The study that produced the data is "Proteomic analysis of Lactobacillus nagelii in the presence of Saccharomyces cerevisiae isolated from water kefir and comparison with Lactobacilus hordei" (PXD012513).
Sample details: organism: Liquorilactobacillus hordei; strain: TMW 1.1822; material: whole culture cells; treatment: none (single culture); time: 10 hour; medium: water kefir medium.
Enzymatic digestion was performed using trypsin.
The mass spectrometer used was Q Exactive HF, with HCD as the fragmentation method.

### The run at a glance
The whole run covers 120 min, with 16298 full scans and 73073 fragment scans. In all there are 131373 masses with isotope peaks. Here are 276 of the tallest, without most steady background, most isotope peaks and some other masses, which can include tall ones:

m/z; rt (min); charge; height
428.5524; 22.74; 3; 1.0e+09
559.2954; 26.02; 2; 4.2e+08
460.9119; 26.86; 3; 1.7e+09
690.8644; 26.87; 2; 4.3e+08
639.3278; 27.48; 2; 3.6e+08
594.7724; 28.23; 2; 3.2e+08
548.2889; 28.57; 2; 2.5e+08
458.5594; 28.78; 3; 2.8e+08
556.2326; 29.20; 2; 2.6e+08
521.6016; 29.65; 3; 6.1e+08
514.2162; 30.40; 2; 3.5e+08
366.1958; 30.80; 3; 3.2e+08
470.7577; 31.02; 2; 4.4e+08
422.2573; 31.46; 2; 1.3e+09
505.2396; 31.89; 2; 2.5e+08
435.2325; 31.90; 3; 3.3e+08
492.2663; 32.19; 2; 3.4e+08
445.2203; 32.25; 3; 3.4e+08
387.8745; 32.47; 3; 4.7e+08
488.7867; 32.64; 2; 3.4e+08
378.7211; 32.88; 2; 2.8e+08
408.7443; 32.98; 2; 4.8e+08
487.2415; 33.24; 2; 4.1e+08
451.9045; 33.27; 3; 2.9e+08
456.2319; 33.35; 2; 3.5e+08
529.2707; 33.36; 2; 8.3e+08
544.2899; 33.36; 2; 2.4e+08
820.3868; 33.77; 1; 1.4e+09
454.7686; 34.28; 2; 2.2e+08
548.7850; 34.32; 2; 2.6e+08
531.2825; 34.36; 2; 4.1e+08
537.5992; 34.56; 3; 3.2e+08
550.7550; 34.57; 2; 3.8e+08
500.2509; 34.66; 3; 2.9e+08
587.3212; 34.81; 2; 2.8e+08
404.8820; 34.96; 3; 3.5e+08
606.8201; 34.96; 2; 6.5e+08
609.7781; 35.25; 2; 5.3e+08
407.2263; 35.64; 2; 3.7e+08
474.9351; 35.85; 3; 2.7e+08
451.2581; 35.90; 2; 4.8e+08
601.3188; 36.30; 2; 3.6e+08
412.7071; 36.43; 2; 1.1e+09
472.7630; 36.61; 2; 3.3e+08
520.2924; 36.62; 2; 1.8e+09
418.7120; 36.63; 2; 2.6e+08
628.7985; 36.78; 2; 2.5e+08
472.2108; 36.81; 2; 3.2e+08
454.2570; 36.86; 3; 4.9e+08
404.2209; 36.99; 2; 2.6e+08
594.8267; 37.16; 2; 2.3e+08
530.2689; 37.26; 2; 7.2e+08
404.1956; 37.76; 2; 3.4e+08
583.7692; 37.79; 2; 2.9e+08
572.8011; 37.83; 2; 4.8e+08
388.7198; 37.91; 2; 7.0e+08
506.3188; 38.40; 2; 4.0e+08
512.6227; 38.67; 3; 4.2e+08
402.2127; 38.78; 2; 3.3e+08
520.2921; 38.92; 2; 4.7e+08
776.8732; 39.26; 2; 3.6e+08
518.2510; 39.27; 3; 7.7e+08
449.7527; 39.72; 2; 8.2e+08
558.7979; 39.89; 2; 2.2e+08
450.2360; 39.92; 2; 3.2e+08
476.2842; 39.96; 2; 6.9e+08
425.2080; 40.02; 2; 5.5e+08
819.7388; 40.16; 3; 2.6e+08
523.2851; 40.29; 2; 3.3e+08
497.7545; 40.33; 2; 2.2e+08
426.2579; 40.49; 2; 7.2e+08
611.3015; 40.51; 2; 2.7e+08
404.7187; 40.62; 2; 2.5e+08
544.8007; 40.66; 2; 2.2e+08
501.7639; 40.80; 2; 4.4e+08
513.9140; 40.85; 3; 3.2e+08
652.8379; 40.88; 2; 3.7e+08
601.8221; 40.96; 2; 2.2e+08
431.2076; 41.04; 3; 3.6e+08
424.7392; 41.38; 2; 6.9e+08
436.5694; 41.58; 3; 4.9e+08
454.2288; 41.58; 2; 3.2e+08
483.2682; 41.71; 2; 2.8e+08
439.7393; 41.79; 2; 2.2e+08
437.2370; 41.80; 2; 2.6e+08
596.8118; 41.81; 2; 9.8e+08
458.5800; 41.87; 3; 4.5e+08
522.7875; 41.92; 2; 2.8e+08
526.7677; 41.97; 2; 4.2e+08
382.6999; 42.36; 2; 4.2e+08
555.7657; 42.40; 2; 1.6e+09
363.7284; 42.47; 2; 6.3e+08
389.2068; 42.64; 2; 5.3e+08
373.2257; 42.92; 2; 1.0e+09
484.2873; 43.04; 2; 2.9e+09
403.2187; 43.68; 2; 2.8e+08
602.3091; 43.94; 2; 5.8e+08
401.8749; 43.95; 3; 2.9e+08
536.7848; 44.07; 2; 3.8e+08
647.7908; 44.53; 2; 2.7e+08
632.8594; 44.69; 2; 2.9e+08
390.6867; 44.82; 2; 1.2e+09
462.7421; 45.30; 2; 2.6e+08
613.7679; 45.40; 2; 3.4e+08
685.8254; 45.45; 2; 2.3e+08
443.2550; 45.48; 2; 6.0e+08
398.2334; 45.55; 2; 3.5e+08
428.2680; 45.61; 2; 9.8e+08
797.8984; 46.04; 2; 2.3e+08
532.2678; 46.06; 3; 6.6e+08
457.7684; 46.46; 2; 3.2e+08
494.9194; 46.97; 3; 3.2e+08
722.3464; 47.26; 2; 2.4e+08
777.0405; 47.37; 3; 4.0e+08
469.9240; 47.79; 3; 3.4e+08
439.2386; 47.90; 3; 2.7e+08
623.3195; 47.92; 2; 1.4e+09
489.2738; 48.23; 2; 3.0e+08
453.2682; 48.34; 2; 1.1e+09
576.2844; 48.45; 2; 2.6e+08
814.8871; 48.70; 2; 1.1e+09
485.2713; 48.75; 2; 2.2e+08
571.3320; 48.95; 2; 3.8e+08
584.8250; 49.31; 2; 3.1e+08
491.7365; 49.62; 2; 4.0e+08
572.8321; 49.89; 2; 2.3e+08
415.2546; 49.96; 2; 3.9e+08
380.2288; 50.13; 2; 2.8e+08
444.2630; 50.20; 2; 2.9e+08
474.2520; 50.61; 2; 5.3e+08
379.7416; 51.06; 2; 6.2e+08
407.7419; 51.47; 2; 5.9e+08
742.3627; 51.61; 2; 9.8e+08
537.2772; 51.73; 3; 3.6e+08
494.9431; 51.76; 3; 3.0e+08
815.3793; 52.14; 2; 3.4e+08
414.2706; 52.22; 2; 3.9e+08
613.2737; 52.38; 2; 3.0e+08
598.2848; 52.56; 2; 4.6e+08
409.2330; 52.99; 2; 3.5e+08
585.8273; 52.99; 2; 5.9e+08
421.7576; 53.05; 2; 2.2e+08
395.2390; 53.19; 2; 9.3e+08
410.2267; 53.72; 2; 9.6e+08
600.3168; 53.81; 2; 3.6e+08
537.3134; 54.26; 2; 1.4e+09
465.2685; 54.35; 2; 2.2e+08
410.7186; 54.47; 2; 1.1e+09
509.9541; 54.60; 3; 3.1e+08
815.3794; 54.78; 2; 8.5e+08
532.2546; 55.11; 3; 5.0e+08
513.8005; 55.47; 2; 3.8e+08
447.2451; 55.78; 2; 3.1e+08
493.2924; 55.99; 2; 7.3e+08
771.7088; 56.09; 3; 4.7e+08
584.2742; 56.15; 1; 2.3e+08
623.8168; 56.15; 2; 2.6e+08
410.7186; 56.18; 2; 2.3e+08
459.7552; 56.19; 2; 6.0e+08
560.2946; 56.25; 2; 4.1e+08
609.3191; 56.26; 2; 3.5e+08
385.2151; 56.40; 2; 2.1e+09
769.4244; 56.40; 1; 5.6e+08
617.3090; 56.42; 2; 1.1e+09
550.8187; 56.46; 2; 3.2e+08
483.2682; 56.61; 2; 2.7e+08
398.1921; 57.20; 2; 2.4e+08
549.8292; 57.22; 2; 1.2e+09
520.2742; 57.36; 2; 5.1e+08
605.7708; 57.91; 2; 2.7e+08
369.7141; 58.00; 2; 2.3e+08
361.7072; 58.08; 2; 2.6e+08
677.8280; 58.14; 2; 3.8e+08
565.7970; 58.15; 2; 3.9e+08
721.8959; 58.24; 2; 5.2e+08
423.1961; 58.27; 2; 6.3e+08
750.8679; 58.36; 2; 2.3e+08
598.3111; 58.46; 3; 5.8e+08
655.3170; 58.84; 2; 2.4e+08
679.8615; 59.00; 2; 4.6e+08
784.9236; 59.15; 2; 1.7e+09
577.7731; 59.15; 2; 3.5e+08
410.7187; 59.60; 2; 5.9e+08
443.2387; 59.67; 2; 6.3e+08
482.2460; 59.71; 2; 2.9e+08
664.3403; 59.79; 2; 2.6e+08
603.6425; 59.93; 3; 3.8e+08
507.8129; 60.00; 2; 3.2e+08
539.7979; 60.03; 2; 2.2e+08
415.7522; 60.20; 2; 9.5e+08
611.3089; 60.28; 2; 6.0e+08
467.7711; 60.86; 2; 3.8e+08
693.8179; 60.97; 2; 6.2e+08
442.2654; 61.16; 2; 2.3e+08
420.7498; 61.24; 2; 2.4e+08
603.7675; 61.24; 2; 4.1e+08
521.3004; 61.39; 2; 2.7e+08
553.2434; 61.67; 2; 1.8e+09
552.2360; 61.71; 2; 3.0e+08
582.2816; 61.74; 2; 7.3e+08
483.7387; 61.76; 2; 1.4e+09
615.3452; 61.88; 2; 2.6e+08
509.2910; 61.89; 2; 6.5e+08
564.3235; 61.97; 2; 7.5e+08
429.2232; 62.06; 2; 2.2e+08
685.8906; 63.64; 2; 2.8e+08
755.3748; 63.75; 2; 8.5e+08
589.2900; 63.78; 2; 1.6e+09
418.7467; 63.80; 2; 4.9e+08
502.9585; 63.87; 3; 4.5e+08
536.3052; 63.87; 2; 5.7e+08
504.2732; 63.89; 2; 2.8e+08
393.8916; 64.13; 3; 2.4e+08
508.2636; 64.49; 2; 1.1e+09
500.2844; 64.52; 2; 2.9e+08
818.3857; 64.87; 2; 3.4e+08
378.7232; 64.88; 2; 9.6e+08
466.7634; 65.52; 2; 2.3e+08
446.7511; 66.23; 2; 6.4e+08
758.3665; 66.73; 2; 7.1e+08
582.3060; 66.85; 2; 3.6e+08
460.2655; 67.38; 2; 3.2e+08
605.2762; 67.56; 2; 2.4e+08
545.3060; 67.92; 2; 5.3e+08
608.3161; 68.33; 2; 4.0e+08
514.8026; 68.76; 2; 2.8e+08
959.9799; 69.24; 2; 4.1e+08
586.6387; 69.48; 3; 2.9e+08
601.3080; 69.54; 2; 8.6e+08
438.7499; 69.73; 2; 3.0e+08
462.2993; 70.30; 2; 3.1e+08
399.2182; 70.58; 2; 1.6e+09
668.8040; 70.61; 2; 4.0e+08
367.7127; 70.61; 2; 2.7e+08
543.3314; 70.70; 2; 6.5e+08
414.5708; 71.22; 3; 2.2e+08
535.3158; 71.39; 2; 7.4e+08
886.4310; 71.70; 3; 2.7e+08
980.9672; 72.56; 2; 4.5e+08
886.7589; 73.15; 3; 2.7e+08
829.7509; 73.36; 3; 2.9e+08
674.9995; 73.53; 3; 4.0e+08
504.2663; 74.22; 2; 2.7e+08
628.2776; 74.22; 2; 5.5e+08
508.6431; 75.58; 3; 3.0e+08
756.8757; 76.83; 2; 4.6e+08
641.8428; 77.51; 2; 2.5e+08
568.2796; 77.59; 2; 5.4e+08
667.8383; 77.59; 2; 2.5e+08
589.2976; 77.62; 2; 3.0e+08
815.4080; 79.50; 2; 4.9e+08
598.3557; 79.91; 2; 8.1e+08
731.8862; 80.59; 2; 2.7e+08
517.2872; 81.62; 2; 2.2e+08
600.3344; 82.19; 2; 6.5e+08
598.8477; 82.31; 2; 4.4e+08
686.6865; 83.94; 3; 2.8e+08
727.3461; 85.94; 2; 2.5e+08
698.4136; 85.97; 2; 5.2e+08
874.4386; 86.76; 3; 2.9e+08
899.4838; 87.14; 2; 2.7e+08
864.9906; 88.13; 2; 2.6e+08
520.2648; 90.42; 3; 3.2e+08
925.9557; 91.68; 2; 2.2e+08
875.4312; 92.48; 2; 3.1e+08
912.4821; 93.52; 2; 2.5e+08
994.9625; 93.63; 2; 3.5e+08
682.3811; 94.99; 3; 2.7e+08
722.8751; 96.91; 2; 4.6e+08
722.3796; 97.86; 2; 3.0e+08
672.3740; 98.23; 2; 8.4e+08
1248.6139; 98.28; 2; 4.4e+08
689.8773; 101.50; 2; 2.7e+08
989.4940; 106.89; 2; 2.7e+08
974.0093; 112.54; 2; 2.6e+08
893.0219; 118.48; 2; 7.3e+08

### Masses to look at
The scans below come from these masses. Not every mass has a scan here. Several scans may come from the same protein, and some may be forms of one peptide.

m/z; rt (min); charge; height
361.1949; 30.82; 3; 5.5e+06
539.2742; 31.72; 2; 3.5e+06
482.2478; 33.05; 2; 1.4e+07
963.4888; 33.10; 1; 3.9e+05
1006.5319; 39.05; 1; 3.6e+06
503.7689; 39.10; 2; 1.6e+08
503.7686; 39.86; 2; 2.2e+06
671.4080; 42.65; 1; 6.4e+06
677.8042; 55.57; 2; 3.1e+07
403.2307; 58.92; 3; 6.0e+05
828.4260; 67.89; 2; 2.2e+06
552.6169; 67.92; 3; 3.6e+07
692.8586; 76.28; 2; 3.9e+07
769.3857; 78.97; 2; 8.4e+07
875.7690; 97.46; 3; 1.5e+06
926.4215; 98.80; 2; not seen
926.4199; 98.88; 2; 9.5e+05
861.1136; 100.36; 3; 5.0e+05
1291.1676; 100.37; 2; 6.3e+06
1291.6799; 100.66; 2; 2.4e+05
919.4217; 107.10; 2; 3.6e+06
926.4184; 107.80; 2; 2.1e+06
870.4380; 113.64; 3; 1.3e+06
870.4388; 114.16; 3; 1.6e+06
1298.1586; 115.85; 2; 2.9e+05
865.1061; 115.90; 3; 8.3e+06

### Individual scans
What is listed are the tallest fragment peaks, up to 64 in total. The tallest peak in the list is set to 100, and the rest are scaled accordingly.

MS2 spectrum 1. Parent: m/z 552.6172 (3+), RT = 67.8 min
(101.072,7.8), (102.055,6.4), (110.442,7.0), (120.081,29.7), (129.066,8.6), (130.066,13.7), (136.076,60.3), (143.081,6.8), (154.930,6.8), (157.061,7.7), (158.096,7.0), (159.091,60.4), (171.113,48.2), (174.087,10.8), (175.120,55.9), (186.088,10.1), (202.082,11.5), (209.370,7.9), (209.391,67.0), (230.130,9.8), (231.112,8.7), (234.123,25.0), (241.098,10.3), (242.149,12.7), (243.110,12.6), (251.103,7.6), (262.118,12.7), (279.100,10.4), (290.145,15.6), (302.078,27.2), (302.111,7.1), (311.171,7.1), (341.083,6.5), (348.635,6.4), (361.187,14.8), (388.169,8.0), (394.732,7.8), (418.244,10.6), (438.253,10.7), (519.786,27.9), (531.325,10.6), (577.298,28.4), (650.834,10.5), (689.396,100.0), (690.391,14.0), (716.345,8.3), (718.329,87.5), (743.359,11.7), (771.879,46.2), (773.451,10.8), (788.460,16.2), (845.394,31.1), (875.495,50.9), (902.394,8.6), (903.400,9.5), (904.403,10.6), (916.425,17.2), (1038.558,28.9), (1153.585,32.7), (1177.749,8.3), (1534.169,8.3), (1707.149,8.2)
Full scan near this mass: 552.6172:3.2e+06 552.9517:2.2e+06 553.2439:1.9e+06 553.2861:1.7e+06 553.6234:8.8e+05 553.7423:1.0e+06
Sequences that fit:
1. IGANFDYSVGTIKDR	99%
Source protein: Elongation factor G (fusA, A0A3Q8C8L0, Liquorilactobacillus hordei)
Peak annotations:
101.07,internal GA-28
120.08,imm(F)
129.07,internal GA
136.08,imm(Y)
171.11,b2
175.12,y1
186.09,internal AN
234.12,internal NF-28
242.15,b3
243.11,internal GAN
251.10,internal YS
262.12,internal NF
279.10,internal DY
290.15,y2
394.73,y7(2+)
418.24,y3
438.25,y8(2+)
519.79,y9(2+)
531.33,y4
577.30,y10(2+)
650.83,y11(2+)
689.40,y6
743.36,y13(2+)
771.88,y14(2+)
788.46,y7
875.50,y8
1038.56,y9
1153.59,y10

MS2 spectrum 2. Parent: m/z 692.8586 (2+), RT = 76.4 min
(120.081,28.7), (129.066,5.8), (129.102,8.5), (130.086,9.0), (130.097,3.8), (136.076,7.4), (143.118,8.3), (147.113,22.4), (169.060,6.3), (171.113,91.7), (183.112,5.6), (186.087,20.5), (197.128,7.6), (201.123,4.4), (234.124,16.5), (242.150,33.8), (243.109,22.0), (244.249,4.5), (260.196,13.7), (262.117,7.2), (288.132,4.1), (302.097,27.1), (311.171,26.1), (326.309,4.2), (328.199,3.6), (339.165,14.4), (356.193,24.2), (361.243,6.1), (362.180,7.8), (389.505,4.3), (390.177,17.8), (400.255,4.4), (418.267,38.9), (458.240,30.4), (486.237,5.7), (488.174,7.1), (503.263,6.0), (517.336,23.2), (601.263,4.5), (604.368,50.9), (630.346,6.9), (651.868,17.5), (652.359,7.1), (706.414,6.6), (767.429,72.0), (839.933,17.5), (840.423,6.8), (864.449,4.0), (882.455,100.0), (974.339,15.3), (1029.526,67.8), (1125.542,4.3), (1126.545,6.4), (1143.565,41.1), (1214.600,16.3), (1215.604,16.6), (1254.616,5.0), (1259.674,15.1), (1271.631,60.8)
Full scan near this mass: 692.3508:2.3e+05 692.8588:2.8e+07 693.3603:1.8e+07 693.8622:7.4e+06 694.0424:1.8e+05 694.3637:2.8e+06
Compared with scan 1, this peptide measures about 271.13 Da lighter. The peaks in common include that scan's b2 and b3. Shifted by that mass: scan 1's y3 to 147.11 (y1 here), y4 to 260.20 (y2 here), y6 to 418.27 (y4 here), y7 to 517.34 (y5 here), y8 to 604.37 (y6 here).
Sequences that fit:
1. IGANFDYSVGTIK	99%
Source protein: Elongation factor G (fusA, A0A3Q8C8L0, Liquorilactobacillus hordei)
Peak annotations:
120.08,imm(F)
129.07,internal GA
129.10,y1-18
130.09,y1-17
136.08,imm(Y)
143.12,a2
147.11,y1
171.11,b2
186.09,internal AN
234.12,internal NF-28
242.15,b3
243.11,internal GAN
260.20,y2
262.12,internal NF
328.20,a4
339.17,b4-17
356.19,b4
361.24,y3
390.18,internal GANF
400.26,y4-18
418.27,y4
486.24,b5-17
503.26,b5
517.34,y5
601.26,b6-17
604.37,y6
767.43,y7
864.45,y8-18
882.46,y8
1029.53,y9
1126.55,y10-17
1143.57,y10
1214.60,y11
1215.60,y11 isotope
1271.63,y12

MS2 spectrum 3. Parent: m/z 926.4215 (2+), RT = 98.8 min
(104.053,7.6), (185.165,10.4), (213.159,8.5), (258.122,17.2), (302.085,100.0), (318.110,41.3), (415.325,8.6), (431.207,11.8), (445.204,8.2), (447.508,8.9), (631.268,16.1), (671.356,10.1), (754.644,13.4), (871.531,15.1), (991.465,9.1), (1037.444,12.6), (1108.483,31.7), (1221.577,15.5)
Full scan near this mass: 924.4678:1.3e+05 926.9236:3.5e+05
Sequences that fit:
1. DAMIEAIADVDEGVM(ox)EK	90%
Source protein: Elongation factor G (fusA, A0A3Q8C8L0, Liquorilactobacillus hordei)
Peak annotations:
104.05,imm(M)
318.11,b3
631.27,b6
1037.44,y9
1108.48,y10
1221.58,y11

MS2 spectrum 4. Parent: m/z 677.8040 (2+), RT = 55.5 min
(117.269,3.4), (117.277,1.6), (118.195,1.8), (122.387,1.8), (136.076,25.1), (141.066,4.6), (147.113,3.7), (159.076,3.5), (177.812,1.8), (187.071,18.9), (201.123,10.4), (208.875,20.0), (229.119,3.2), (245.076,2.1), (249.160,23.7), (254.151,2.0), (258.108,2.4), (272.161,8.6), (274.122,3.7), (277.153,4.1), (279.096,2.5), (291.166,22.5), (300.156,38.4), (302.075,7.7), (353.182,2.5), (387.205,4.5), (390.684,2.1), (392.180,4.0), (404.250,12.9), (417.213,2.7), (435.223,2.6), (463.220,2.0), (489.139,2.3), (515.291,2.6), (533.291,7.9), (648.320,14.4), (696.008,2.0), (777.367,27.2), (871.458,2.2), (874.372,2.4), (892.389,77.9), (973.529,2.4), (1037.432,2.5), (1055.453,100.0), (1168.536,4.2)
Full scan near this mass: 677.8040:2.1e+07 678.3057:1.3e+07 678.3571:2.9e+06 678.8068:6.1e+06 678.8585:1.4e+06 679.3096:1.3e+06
Sequences that fit:
1. ADIYDEDELGSK	99%
Source protein: Elongation factor G (fusA, A0A3Q8C8L0, Liquorilactobacillus hordei)
Peak annotations:
136.08,imm(Y)
147.11,y1
159.08,a2
187.07,b2
201.12,internal DI-28
229.12,internal DI
245.08,internal DE
249.16,internal IY-28
272.16,a3
277.15,internal IY
279.10,internal YD
291.17,y3
300.16,b3
392.18,internal DIY
404.25,y4
435.22,a4
463.22,b4
533.29,y5
648.32,y6
777.37,y7
874.37,y8-18
892.39,y8
1037.43,y9-18
1055.45,y9
1168.54,y10

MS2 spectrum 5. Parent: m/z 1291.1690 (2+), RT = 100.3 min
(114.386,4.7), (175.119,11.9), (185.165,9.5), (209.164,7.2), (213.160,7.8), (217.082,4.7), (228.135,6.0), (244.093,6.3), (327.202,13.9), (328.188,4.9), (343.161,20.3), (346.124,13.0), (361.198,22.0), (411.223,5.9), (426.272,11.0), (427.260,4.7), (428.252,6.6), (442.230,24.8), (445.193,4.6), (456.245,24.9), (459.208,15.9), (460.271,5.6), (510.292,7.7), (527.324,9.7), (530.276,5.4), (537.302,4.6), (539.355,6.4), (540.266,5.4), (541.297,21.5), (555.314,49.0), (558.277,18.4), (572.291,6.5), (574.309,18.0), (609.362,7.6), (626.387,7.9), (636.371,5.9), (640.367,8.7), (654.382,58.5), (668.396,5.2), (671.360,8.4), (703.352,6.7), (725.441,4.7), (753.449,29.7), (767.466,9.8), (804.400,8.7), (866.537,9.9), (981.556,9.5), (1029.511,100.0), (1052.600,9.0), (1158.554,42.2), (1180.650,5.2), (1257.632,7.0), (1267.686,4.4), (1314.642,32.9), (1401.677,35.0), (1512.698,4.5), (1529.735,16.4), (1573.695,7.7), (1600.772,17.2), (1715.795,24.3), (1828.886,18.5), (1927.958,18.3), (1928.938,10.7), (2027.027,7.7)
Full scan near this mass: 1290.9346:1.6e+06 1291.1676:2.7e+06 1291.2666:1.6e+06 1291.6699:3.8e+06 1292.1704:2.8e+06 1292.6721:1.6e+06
Sequences that fit:
1. VLDGAVVVLDAQSGVEPQTENVWR	99%
Source protein: Elongation factor G (fusA, A0A3Q8C8L0, Liquorilactobacillus hordei)
Peak annotations:
175.12,y1
185.17,a2
213.16,b2
228.14,internal GAV
244.09,internal EN
327.20,internal GAVV
328.19,b3
343.16,internal ENV
361.20,y2
428.25,a5
456.25,b5
460.27,y3
537.30,b6-18
555.31,b6
574.31,y4
626.39,a7
636.37,b7-18
654.38,b7
703.35,y5
753.45,b8
804.40,y6
866.54,b9
981.56,b10
1029.51,y8
1052.60,b11
1158.55,y9
1180.65,b12
1257.63,y10
1267.69,b13
1314.64,y11
1401.68,y12
1512.70,y13-17
1529.74,y13
1600.77,y14
1715.80,y15
1828.89,y16
1927.96,y17
2027.03,y18

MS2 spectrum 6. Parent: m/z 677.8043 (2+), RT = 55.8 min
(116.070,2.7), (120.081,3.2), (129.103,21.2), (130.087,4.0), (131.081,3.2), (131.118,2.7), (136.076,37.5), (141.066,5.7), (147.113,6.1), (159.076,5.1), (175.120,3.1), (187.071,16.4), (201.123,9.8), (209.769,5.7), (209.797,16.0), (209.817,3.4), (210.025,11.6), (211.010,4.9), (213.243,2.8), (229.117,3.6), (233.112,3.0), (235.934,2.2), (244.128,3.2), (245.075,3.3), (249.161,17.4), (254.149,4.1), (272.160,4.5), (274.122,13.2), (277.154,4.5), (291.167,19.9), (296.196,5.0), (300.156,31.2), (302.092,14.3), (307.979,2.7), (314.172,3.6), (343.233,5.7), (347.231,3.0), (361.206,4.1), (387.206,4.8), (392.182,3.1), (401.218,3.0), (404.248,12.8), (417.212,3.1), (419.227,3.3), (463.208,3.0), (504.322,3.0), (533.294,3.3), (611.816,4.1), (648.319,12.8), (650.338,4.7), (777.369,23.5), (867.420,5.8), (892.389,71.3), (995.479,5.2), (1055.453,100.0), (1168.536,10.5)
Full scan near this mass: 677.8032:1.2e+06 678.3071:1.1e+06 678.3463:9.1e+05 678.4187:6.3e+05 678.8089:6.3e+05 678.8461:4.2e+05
The same precursor as scan 4 and at about the same time. Shared peaks include scan 4's y3, y4, y5, y6, y7, y8, y9 and y10.
Sequences that fit:
1. ADIYDEDELGSK	99%
Source protein: Elongation factor G (fusA, A0A3Q8C8L0, Liquorilactobacillus hordei)
Peak annotations:
129.10,y1-18
130.09,y1-17
136.08,imm(Y)
147.11,y1
159.08,a2
187.07,b2
201.12,internal DI-28
229.12,internal DI
245.08,internal DE
249.16,internal IY-28
272.16,a3
277.15,internal IY
291.17,y3
300.16,b3
392.18,internal DIY
404.25,y4
533.29,y5
648.32,y6
777.37,y7
892.39,y8
1055.45,y9
1168.54,y10

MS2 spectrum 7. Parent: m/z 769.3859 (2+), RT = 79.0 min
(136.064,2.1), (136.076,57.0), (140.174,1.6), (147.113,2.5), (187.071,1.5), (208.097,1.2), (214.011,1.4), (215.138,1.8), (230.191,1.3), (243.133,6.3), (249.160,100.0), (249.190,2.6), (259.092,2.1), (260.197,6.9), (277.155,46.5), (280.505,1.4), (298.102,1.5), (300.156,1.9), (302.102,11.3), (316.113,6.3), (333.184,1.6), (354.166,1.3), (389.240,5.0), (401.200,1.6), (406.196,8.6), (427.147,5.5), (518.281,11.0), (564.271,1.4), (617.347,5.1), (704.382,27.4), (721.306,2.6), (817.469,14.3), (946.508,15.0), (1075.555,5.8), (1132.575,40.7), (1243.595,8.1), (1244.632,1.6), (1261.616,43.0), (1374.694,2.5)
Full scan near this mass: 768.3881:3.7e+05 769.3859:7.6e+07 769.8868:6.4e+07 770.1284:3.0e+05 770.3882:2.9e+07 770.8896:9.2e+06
Sequences that fit:
1. YLEGEEISVEELK	99%
Source protein: Elongation factor G (fusA, A0A3Q8C8L0, Liquorilactobacillus hordei)
Peak annotations:
136.08,imm(Y)
147.11,y1
187.07,internal EG
215.14,internal LE-28
243.13,internal LE
249.16,a2
259.09,internal EE
260.20,y2
277.16,b2
298.10,internal EGE-18
300.16,internal LEG
316.11,internal EGE
389.24,y3
406.20,b3
518.28,y4
617.35,y5
704.38,y6
721.31,b6
817.47,y7
946.51,y8
1075.56,y9
1132.58,y10
1243.60,y11-18
1261.62,y11
1374.69,y12

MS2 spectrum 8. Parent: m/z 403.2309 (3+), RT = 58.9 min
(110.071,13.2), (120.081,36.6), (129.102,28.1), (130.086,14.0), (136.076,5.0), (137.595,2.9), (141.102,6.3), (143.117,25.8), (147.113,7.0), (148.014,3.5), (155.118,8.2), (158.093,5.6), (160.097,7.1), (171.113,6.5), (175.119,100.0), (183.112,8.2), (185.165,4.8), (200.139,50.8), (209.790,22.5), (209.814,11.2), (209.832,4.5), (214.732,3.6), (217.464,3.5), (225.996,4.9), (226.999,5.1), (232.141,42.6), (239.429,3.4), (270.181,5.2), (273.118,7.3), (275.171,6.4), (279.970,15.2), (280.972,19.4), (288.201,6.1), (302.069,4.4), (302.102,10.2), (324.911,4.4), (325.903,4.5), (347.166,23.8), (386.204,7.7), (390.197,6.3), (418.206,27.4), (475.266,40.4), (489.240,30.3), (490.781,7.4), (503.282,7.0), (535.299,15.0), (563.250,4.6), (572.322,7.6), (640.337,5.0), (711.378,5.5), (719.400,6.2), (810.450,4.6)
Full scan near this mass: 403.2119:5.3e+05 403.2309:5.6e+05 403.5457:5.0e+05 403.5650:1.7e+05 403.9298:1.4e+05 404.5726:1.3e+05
Sequences that fit:
1. NIGIVAHIDAGK	99%
Source protein: Elongation factor G (fusA, A0A3Q8C8L0, Liquorilactobacillus hordei)
Peak annotations:
110.07,imm(H)
129.10,y1-18
130.09,y1-17
147.11,y1
200.14,a2
275.17,y3
390.20,y4
490.78,y10(2+)
503.28,y5
640.34,y6
711.38,y7
810.45,y8

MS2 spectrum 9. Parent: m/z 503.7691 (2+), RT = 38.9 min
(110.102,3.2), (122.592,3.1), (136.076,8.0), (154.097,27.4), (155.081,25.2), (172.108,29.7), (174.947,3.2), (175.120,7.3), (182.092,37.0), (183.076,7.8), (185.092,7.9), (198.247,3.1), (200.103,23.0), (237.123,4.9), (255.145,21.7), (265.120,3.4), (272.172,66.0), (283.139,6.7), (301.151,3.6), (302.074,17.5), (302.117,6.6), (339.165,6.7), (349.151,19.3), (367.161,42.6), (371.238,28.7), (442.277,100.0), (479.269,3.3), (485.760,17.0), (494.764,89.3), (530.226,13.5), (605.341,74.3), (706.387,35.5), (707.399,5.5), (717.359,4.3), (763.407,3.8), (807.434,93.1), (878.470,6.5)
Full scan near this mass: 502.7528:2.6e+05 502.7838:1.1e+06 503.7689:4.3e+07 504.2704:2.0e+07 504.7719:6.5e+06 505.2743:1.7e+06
Sequences that fit:
1. QATTYAVPR	99%
Source protein: Elongation factor G (fusA, A0A3Q8C8L0, Liquorilactobacillus hordei)
Peak annotations:
136.08,imm(Y)
172.11,a2
175.12,y1
182.09,b2-18
183.08,b2-17
200.10,b2
237.12,internal TY-28
255.15,y2-17
265.12,internal TY
272.17,y2
283.14,b3-18
301.15,b3
371.24,y3
442.28,y4
494.76,p-18(2+)
605.34,y5
706.39,y6
717.36,b7-18
807.43,y7
878.47,y8

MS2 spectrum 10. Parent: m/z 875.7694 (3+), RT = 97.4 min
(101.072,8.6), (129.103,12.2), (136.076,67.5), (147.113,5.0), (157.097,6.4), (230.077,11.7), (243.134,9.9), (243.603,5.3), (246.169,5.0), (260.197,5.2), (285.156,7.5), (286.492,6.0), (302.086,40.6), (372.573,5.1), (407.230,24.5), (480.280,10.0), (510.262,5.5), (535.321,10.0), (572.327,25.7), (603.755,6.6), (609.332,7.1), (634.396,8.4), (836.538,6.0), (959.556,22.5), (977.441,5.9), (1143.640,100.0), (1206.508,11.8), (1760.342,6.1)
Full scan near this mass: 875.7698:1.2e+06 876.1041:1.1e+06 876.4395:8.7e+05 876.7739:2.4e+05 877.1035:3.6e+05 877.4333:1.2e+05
Sequences that fit:
1. GVQM(ox)M(ox)LDAVNDYLPSPLDVKPYK	90%
Source protein: Elongation factor G (fusA, A0A3Q8C8L0, Liquorilactobacillus hordei)
Peak annotations:
101.07,imm(Q)
129.10,a2
136.08,imm(Y)
147.11,y1
157.10,b2
230.08,internal ND
285.16,b3
407.23,y3
480.28,y8(2+)
535.32,y4
572.33,y10(2+)
634.40,y5
959.56,y8
977.44,b9
1143.64,y10
1206.51,b11

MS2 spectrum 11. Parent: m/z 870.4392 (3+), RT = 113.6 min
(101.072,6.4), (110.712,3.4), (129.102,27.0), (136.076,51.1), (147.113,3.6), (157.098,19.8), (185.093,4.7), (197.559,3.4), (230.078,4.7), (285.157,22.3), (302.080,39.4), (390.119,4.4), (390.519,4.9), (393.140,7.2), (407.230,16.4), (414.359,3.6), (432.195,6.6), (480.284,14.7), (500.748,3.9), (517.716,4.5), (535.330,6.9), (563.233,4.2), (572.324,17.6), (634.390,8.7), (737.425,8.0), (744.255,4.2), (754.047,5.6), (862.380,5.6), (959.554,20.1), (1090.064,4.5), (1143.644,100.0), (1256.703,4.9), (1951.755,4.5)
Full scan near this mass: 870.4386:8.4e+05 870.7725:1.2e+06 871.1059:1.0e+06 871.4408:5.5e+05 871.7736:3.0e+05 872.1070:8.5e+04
Against scan 10, the neutral mass is about 15.99 Da lighter. Shared peaks include scan 10's y1, y3, y4, y5, y8, y8(2+), y10 and y10(2+).
Sequences that fit:
1. GVQM(ox)MLDAVNDYLPSPLDVKPYK	85%
2. GVQMM(ox)LDAVNDYLPSPLDVKPYK	10%
The doubt is over which residue is modified.
Source protein: Elongation factor G (fusA, A0A3Q8C8L0, Liquorilactobacillus hordei)
Peak annotations (top candidate):
101.07,imm(Q)
129.10,a2
136.08,imm(Y)
147.11,y1
157.10,b2
185.09,internal PS
230.08,internal ND
285.16,b3
393.14,internal NDY
407.23,y3
432.20,b4
480.28,y8(2+)
535.33,y4
563.23,b5
572.32,y10(2+)
634.39,y5
862.38,b8
959.55,y8
1143.64,y10

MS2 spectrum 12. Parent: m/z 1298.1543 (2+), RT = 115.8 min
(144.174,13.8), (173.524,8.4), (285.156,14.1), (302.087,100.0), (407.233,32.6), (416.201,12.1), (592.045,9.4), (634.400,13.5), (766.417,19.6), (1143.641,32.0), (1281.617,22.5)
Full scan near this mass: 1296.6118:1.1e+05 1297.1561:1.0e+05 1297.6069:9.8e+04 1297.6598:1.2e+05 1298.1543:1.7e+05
Sequences that fit:
1. GVQMMLDAVNDYLPSPLDVKPYK isolated at M+2	50%
2. GVQMMLDAVN(deam)DYLPSPLDVKPYK isolated at M+1	10%
A deamidated peptide is hard to tell from a heavier isotope of the unmodified one.
Source protein: Elongation factor G (fusA, A0A3Q8C8L0, Liquorilactobacillus hordei), if the peptide is right
Peak annotations (top candidate):
285.16,b3
407.23,y3
416.20,b4
634.40,y5
1143.64,y10

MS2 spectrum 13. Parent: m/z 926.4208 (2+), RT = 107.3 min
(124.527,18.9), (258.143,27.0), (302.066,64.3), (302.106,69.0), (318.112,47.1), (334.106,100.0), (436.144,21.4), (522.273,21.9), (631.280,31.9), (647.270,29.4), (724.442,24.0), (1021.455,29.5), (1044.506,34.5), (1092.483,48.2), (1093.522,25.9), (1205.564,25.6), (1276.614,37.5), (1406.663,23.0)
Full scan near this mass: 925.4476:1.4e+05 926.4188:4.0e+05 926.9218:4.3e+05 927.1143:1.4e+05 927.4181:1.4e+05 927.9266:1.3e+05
Sequences that fit:
1. DAM(ox)IEAIADVDEGVMEK	90%
Source protein: Elongation factor G (fusA, A0A3Q8C8L0, Liquorilactobacillus hordei)
Peak annotations:
258.14,y2-18
334.11,b3
647.27,b6
1021.46,y9
1092.48,y10
1205.56,y11
1276.61,y12

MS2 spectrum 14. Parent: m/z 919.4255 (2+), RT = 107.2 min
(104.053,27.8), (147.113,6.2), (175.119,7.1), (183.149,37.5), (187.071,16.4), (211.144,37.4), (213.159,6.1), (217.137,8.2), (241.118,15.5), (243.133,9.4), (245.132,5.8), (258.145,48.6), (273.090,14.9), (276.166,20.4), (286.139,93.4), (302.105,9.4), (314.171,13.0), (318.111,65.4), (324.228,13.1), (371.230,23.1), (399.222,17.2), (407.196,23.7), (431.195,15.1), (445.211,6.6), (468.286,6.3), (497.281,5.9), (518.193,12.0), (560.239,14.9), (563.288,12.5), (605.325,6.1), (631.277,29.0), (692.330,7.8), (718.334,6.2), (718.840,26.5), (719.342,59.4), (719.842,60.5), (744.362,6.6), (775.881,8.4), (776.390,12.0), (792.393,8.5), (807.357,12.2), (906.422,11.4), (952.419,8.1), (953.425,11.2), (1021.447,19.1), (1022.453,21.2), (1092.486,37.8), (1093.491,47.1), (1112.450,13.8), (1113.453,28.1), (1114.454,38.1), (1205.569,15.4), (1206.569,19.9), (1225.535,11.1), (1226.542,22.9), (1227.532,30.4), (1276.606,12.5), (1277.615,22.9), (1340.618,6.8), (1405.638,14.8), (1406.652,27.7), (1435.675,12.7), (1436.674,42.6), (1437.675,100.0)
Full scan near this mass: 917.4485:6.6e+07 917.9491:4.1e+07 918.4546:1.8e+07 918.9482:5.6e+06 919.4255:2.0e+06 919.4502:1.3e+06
Sequences that fit:
1. DAMIEAIADVDEGVMEK isolated at M+2	99%
Source protein: Elongation factor G (fusA, A0A3Q8C8L0, Liquorilactobacillus hordei)
Peak annotations:
104.05,imm(M)
147.11,y1
187.07,b2
258.15,y2-18
286.14,internal ADV
314.17,internal IEA
318.11,b3
399.22,internal IADV
407.20,y3
431.20,b4
445.21,internal AMIE
560.24,b5
563.29,y5
631.28,b6
692.33,y6
744.36,b7
807.36,y7
906.42,y8
1021.45,y9
1022.45,y9 isotope
1092.49,y10
1093.49,y10 isotope
1205.57,y11
1206.57,y11 isotope
1276.61,y12
1277.62,y12 isotope
1405.64,y13
1406.65,y13 isotope

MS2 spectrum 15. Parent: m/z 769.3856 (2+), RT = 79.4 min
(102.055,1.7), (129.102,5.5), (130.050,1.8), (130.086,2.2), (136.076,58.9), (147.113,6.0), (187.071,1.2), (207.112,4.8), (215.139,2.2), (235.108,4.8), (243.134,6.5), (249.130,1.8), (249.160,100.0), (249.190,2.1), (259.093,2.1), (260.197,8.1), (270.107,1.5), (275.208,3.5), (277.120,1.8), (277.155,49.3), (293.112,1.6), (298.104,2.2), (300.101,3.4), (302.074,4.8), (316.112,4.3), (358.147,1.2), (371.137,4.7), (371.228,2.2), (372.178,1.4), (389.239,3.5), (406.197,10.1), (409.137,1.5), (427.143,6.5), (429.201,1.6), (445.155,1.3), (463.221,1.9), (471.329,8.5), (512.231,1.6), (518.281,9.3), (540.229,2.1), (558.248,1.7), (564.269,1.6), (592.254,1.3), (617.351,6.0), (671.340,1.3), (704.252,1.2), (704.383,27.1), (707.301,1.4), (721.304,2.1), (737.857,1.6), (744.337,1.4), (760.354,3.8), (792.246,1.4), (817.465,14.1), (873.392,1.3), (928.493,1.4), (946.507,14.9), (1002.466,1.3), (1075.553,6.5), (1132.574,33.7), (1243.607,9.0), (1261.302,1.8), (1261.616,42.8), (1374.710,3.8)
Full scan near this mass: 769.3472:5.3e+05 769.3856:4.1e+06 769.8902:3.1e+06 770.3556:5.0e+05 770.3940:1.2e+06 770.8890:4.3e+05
Same precursor as scan 7 and at about the same time. Shared peaks include that scan's y5, y6, y7, y8, y9, y10, y11 and y12.
Sequences that fit:
1. YLEGEEISVEELK	99%
Source protein: Elongation factor G (fusA, A0A3Q8C8L0, Liquorilactobacillus hordei)
Peak annotations:
102.06,imm(E)
129.10,y1-18
130.09,y1-17
136.08,imm(Y)
147.11,y1
187.07,internal EG
215.14,internal LE-28
243.13,internal LE
249.16,a2
259.09,internal EE
260.20,y2
277.16,b2
298.10,internal EGE-18
316.11,internal EGE
371.23,y3-18
372.18,internal EEI
389.24,y3
406.20,b3
429.20,internal LEGE
445.16,internal EGEE
463.22,b4
518.28,y4
617.35,y5
704.38,y6
721.30,b6
817.47,y7
928.49,y8-18
946.51,y8
1075.55,y9
1132.57,y10
1243.61,y11-18
1261.62,y11
1374.71,y12

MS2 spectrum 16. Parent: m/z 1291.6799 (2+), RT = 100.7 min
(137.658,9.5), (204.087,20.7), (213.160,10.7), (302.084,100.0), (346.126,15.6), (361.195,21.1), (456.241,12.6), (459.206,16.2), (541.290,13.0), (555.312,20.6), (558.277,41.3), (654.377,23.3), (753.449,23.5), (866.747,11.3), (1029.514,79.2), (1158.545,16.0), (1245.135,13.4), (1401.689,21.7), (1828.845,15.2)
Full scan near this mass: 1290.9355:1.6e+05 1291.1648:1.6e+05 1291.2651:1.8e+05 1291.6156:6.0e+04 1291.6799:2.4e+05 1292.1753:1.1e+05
Sequences that fit:
1. VLDGAVVVLDAQSGVEPQTENVWR isolated at M+1	90%
Source protein: Elongation factor G (fusA, A0A3Q8C8L0, Liquorilactobacillus hordei)
Peak annotations:
213.16,b2
361.20,y2
456.24,b5
555.31,b6
654.38,b7
753.45,b8
1029.51,y8
1158.55,y9
1401.69,y12

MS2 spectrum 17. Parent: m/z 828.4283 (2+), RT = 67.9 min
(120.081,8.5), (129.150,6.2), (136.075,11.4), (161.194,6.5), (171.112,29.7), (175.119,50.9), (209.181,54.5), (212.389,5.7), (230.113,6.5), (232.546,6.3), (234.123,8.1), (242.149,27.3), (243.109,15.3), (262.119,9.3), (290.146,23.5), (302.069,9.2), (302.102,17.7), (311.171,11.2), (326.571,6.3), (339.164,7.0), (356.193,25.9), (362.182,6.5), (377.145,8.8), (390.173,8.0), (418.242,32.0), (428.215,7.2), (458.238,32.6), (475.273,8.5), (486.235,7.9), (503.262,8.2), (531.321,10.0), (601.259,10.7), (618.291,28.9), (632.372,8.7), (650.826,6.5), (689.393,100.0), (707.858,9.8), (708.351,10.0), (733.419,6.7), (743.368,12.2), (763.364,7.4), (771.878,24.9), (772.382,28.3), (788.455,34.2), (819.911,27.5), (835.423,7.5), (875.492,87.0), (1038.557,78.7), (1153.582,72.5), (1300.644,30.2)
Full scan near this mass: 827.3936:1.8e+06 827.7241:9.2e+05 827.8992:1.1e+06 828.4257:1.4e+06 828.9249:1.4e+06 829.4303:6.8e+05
The same neutral mass as scan 1, at another charge and at about the same time. The peaks in common include that scan's y6, y7, y8, y9, y10, y11(2+), y13(2+) and y14(2+).
Sequences that fit:
1. IGANFDYSVGTIKDR	90%
Source protein: Elongation factor G (fusA, A0A3Q8C8L0, Liquorilactobacillus hordei)
Peak annotations:
120.08,imm(F)
136.08,imm(Y)
171.11,b2
175.12,y1
234.12,internal NF-28
242.15,b3
243.11,internal GAN
262.12,internal NF
290.15,y2
339.16,b4-17
356.19,b4
377.15,internal NFD
418.24,y3
486.24,b5-17
503.26,b5
531.32,y4
601.26,b6-17
618.29,b6
632.37,y5
650.83,y11(2+)
689.39,y6
707.86,y12(2+)
743.37,y13(2+)
763.36,y14-17(2+)
771.88,y14(2+)
772.38,y14(2+) isotope
788.46,y7
819.91,p-17(2+)
875.49,y8
1038.56,y9
1153.58,y10
1300.64,y11

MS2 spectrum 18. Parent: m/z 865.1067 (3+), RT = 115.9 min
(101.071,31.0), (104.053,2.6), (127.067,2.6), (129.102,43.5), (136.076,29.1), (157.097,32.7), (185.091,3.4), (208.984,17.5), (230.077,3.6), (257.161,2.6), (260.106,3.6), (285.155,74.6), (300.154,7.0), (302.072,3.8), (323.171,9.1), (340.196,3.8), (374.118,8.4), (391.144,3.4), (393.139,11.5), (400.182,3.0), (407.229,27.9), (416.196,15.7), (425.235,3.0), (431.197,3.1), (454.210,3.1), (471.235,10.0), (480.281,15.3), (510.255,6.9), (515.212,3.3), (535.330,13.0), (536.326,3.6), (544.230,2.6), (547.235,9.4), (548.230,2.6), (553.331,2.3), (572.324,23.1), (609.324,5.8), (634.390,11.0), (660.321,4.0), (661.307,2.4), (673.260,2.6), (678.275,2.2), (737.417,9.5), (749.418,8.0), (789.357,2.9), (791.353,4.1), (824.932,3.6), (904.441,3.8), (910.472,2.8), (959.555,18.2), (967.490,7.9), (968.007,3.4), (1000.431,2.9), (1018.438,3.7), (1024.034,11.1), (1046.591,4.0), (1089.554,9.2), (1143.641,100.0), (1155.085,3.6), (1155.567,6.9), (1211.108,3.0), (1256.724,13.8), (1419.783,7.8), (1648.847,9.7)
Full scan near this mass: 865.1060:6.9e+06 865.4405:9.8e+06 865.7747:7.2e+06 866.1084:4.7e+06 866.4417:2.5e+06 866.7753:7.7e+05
Relative to scan 11, the neutral mass is about 16.00 Da lighter. Recurring here: scan 11's b2, b3, y3, y5, y8, y8(2+), y10 and y10(2+). Moved by the same mass: scan 11's b4 to 416.20, b5 to 547.24.
Sequences that fit:
1. GVQMMLDAVNDYLPSPLDVKPYK	99%
Source protein: Elongation factor G (fusA, A0A3Q8C8L0, Liquorilactobacillus hordei)
Peak annotations:
101.07,imm(Q)
104.05,imm(M)
129.10,a2
136.08,imm(Y)
157.10,b2
185.09,internal PS
230.08,internal ND
257.16,a3
260.11,internal QM
285.16,b3
300.15,internal LDA
391.14,internal QMM
393.14,internal NDY
400.18,internal DAVN
407.23,y3
416.20,b4
431.20,internal MLDA
480.28,y8(2+)
510.26,internal PSPLD
547.24,b5
553.33,internal PLDVK
572.32,y10(2+)
609.32,internal PSPLDV
634.39,y5
660.32,b6
749.42,y6
824.93,y14(2+)
959.56,y8
967.49,y17(2+)
1024.03,y18(2+)
1046.59,y9
1089.55,y19(2+)
1143.64,y10
1155.09,y20(2+)
1256.72,y11
1419.78,y12
1648.85,y14

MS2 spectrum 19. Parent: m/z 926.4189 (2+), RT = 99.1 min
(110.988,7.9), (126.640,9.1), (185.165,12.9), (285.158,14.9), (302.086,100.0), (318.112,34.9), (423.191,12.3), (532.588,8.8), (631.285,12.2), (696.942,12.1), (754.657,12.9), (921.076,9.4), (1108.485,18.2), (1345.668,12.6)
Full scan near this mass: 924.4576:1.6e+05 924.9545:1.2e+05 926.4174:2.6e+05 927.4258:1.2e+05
Sequences that fit:
1. DAMIEAIADVDEGVM(ox)EK	90%
Source protein: Elongation factor G (fusA, A0A3Q8C8L0, Liquorilactobacillus hordei)
Peak annotations:
318.11,b3
423.19,y3
631.29,b6
1108.49,y10

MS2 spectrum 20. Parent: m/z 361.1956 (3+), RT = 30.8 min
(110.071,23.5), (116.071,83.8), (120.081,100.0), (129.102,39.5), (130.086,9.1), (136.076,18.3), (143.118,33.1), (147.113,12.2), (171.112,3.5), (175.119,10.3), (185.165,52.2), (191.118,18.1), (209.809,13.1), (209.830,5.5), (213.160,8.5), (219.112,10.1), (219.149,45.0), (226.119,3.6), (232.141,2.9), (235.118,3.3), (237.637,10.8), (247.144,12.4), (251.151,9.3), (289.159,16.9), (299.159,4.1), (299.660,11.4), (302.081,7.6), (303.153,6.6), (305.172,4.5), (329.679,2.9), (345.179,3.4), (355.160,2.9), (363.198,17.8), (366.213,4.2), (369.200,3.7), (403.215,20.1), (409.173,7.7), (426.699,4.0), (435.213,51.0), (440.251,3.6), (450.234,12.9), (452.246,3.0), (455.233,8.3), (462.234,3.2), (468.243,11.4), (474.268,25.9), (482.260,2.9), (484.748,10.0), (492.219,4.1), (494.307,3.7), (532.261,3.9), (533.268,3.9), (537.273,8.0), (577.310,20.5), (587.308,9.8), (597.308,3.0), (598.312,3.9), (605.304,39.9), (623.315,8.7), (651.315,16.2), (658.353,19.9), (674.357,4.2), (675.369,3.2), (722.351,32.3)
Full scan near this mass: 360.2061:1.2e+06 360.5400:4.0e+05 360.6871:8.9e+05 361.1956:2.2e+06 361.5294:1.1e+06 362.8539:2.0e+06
Sequences that fit:
1. IVFANKM(ox)DK	99%
Source protein: Elongation factor G (fusA, A0A3Q8C8L0, Liquorilactobacillus hordei)
Peak annotations:
120.08,imm(F)
129.10,y1-18
130.09,y1-17
147.11,y1
185.17,a2
213.16,b2
345.18,y3-64
403.22,y7-64(2+)
409.17,y3
426.70,y7-17(2+)
435.21,y7(2+)
484.75,y8(2+)
537.27,y4
651.32,y5
658.35,y6-64
722.35,y6

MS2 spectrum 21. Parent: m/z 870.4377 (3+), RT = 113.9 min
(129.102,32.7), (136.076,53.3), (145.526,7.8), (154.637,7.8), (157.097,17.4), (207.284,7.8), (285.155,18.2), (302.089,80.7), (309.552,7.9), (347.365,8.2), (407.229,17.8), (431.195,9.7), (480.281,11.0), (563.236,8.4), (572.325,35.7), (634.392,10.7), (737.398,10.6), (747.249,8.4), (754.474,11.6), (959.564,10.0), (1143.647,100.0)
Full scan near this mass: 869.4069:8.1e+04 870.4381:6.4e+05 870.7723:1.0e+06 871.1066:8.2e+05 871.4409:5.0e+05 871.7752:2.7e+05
The same precursor as scan 11 and at about the same time. A modification may sit on another residue here, which would move the fragments between the two sites. Shared peaks include scan 11's b3, b5, y3, y5, y8, y8(2+), y10 and y10(2+).
Sequences that fit:
1. GVQMM(ox)LDAVNDYLPSPLDVKPYK	60%
2. GVQM(ox)MLDAVNDYLPSPLDVKPYK	30%
The doubt is over which residue is modified.
Source protein: Elongation factor G (fusA, A0A3Q8C8L0, Liquorilactobacillus hordei)
Peak annotations (top candidate):
129.10,a2
136.08,imm(Y)
157.10,b2
285.16,b3
407.23,y3
480.28,y8(2+)
563.24,b5
572.33,y10(2+)
634.39,y5
959.56,y8
1143.65,y10

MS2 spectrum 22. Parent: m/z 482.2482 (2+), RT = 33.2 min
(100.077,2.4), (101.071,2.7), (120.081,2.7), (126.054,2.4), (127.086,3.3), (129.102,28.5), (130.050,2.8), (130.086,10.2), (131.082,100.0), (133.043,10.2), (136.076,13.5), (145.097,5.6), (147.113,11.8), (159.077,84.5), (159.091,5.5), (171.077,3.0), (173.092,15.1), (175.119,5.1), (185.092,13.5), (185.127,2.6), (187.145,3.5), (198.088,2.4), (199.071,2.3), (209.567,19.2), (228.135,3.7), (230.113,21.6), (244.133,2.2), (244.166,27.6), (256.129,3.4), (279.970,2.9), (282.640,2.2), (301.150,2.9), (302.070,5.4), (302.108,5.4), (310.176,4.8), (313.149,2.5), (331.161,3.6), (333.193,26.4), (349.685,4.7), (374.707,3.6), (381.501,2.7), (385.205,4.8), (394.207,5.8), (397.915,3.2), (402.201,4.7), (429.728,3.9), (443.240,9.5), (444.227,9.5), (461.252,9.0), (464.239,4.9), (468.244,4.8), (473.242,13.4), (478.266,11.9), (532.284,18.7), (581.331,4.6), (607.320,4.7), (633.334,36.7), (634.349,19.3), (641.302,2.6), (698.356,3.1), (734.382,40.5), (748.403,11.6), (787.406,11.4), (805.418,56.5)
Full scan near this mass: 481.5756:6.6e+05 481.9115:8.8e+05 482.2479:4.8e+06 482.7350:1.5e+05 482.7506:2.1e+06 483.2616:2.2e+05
Sequences that fit:
1. SAATTAQWK	99%
Source protein: Elongation factor G (fusA, A0A3Q8C8L0, Liquorilactobacillus hordei)
Peak annotations:
101.07,imm(Q)
129.10,y1-18
130.09,y1-17
131.08,a2
145.10,internal AT-28
147.11,y1
159.08,b2
159.09,imm(W)
173.09,internal AT
230.11,b3
301.15,internal TAQ
313.15,b4-18
331.16,b4
333.19,y2
394.21,y7-18(2+)
429.73,y8-18(2+)
443.24,y3-18
444.23,y3-17
461.25,y3
473.24,p-18(2+)
532.28,y4
633.33,y5
734.38,y6
787.41,y7-18
805.42,y7

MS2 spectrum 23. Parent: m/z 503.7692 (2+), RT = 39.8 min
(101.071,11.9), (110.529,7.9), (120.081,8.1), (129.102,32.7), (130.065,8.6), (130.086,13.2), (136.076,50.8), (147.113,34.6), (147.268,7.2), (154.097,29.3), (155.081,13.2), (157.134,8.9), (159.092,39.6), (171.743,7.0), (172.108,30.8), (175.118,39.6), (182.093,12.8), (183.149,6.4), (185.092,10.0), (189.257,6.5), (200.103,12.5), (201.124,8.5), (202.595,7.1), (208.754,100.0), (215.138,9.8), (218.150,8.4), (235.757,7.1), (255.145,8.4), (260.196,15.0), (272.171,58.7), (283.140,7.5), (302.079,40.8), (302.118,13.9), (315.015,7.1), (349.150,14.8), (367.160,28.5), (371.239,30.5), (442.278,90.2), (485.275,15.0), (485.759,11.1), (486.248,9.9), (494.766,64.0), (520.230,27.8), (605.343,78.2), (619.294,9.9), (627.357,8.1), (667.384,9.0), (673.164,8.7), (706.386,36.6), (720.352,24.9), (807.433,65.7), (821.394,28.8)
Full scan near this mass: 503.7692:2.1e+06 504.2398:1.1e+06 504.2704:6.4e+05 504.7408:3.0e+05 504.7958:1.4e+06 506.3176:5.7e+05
Same precursor as scan 9. Recurring here: scan 9's b2, y1, y2, y3, y4, y5, y6 and y7.
Sequences that fit:
1. QATTYAVPR	99%
Source protein: Elongation factor G (fusA, A0A3Q8C8L0, Liquorilactobacillus hordei)
Peak annotations:
101.07,a1
136.08,imm(Y)
172.11,a2
175.12,y1
182.09,b2-18
200.10,b2
255.15,y2-17
272.17,y2
283.14,b3-18
371.24,y3
442.28,y4
494.77,p-18(2+)
605.34,y5
706.39,y6
807.43,y7

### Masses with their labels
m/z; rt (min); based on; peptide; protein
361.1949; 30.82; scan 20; IVFANKM(ox)DK; fusA
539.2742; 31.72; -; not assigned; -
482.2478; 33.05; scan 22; SAATTAQWK; fusA
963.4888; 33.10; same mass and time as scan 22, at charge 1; SAATTAQWK; fusA
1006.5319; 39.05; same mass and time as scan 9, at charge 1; QATTYAVPR; fusA
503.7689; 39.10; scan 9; QATTYAVPR; fusA
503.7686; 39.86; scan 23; QATTYAVPR; fusA
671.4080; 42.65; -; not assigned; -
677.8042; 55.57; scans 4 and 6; ADIYDEDELGSK; fusA
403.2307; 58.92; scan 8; NIGIVAHIDAGK; fusA
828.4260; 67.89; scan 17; IGANFDYSVGTIKDR; fusA
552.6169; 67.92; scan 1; IGANFDYSVGTIKDR; fusA
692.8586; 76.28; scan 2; IGANFDYSVGTIK; fusA
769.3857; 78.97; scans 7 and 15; YLEGEEISVEELK; fusA
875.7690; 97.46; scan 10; GVQM(ox)M(ox)LDAVNDYLPSPLDVKPYK; fusA
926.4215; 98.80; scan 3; DAMIEAIADVDEGVM(ox)EK; fusA
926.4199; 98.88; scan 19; DAMIEAIADVDEGVM(ox)EK; fusA
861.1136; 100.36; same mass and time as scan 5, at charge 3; VLDGAVVVLDAQSGVEPQTENVWR; fusA
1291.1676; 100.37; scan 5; VLDGAVVVLDAQSGVEPQTENVWR; fusA
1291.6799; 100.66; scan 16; VLDGAVVVLDAQSGVEPQTENVWR isolated at M+1; fusA
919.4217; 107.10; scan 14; DAMIEAIADVDEGVMEK isolated at M+2; fusA
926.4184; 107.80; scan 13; DAM(ox)IEAIADVDEGVMEK; fusA
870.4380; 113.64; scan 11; GVQM(ox)MLDAVNDYLPSPLDVKPYK (site uncertain); fusA
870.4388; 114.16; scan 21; GVQMM(ox)LDAVNDYLPSPLDVKPYK (site uncertain); fusA
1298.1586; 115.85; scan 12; GVQMMLDAVNDYLPSPLDVKPYK isolated at M+2 (uncertain); fusA, if the peptide is right
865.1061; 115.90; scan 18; GVQMMLDAVNDYLPSPLDVKPYK; fusA

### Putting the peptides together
- Scans 1, 2, 3, 4, 5, 6, 7, 8, 9, 10, 11, 13, 14, 15, 16, 17, 18, 19, 20, 21, 22 and 23: 11 peptides of Elongation factor G (fusA, A0A3Q8C8L0, Liquorilactobacillus hordei). These scans cover residues 14-25, 67-75, 100-156, 185-196, 215-244 and 269-291 of its 697 residues. Scan 12 may belong here too.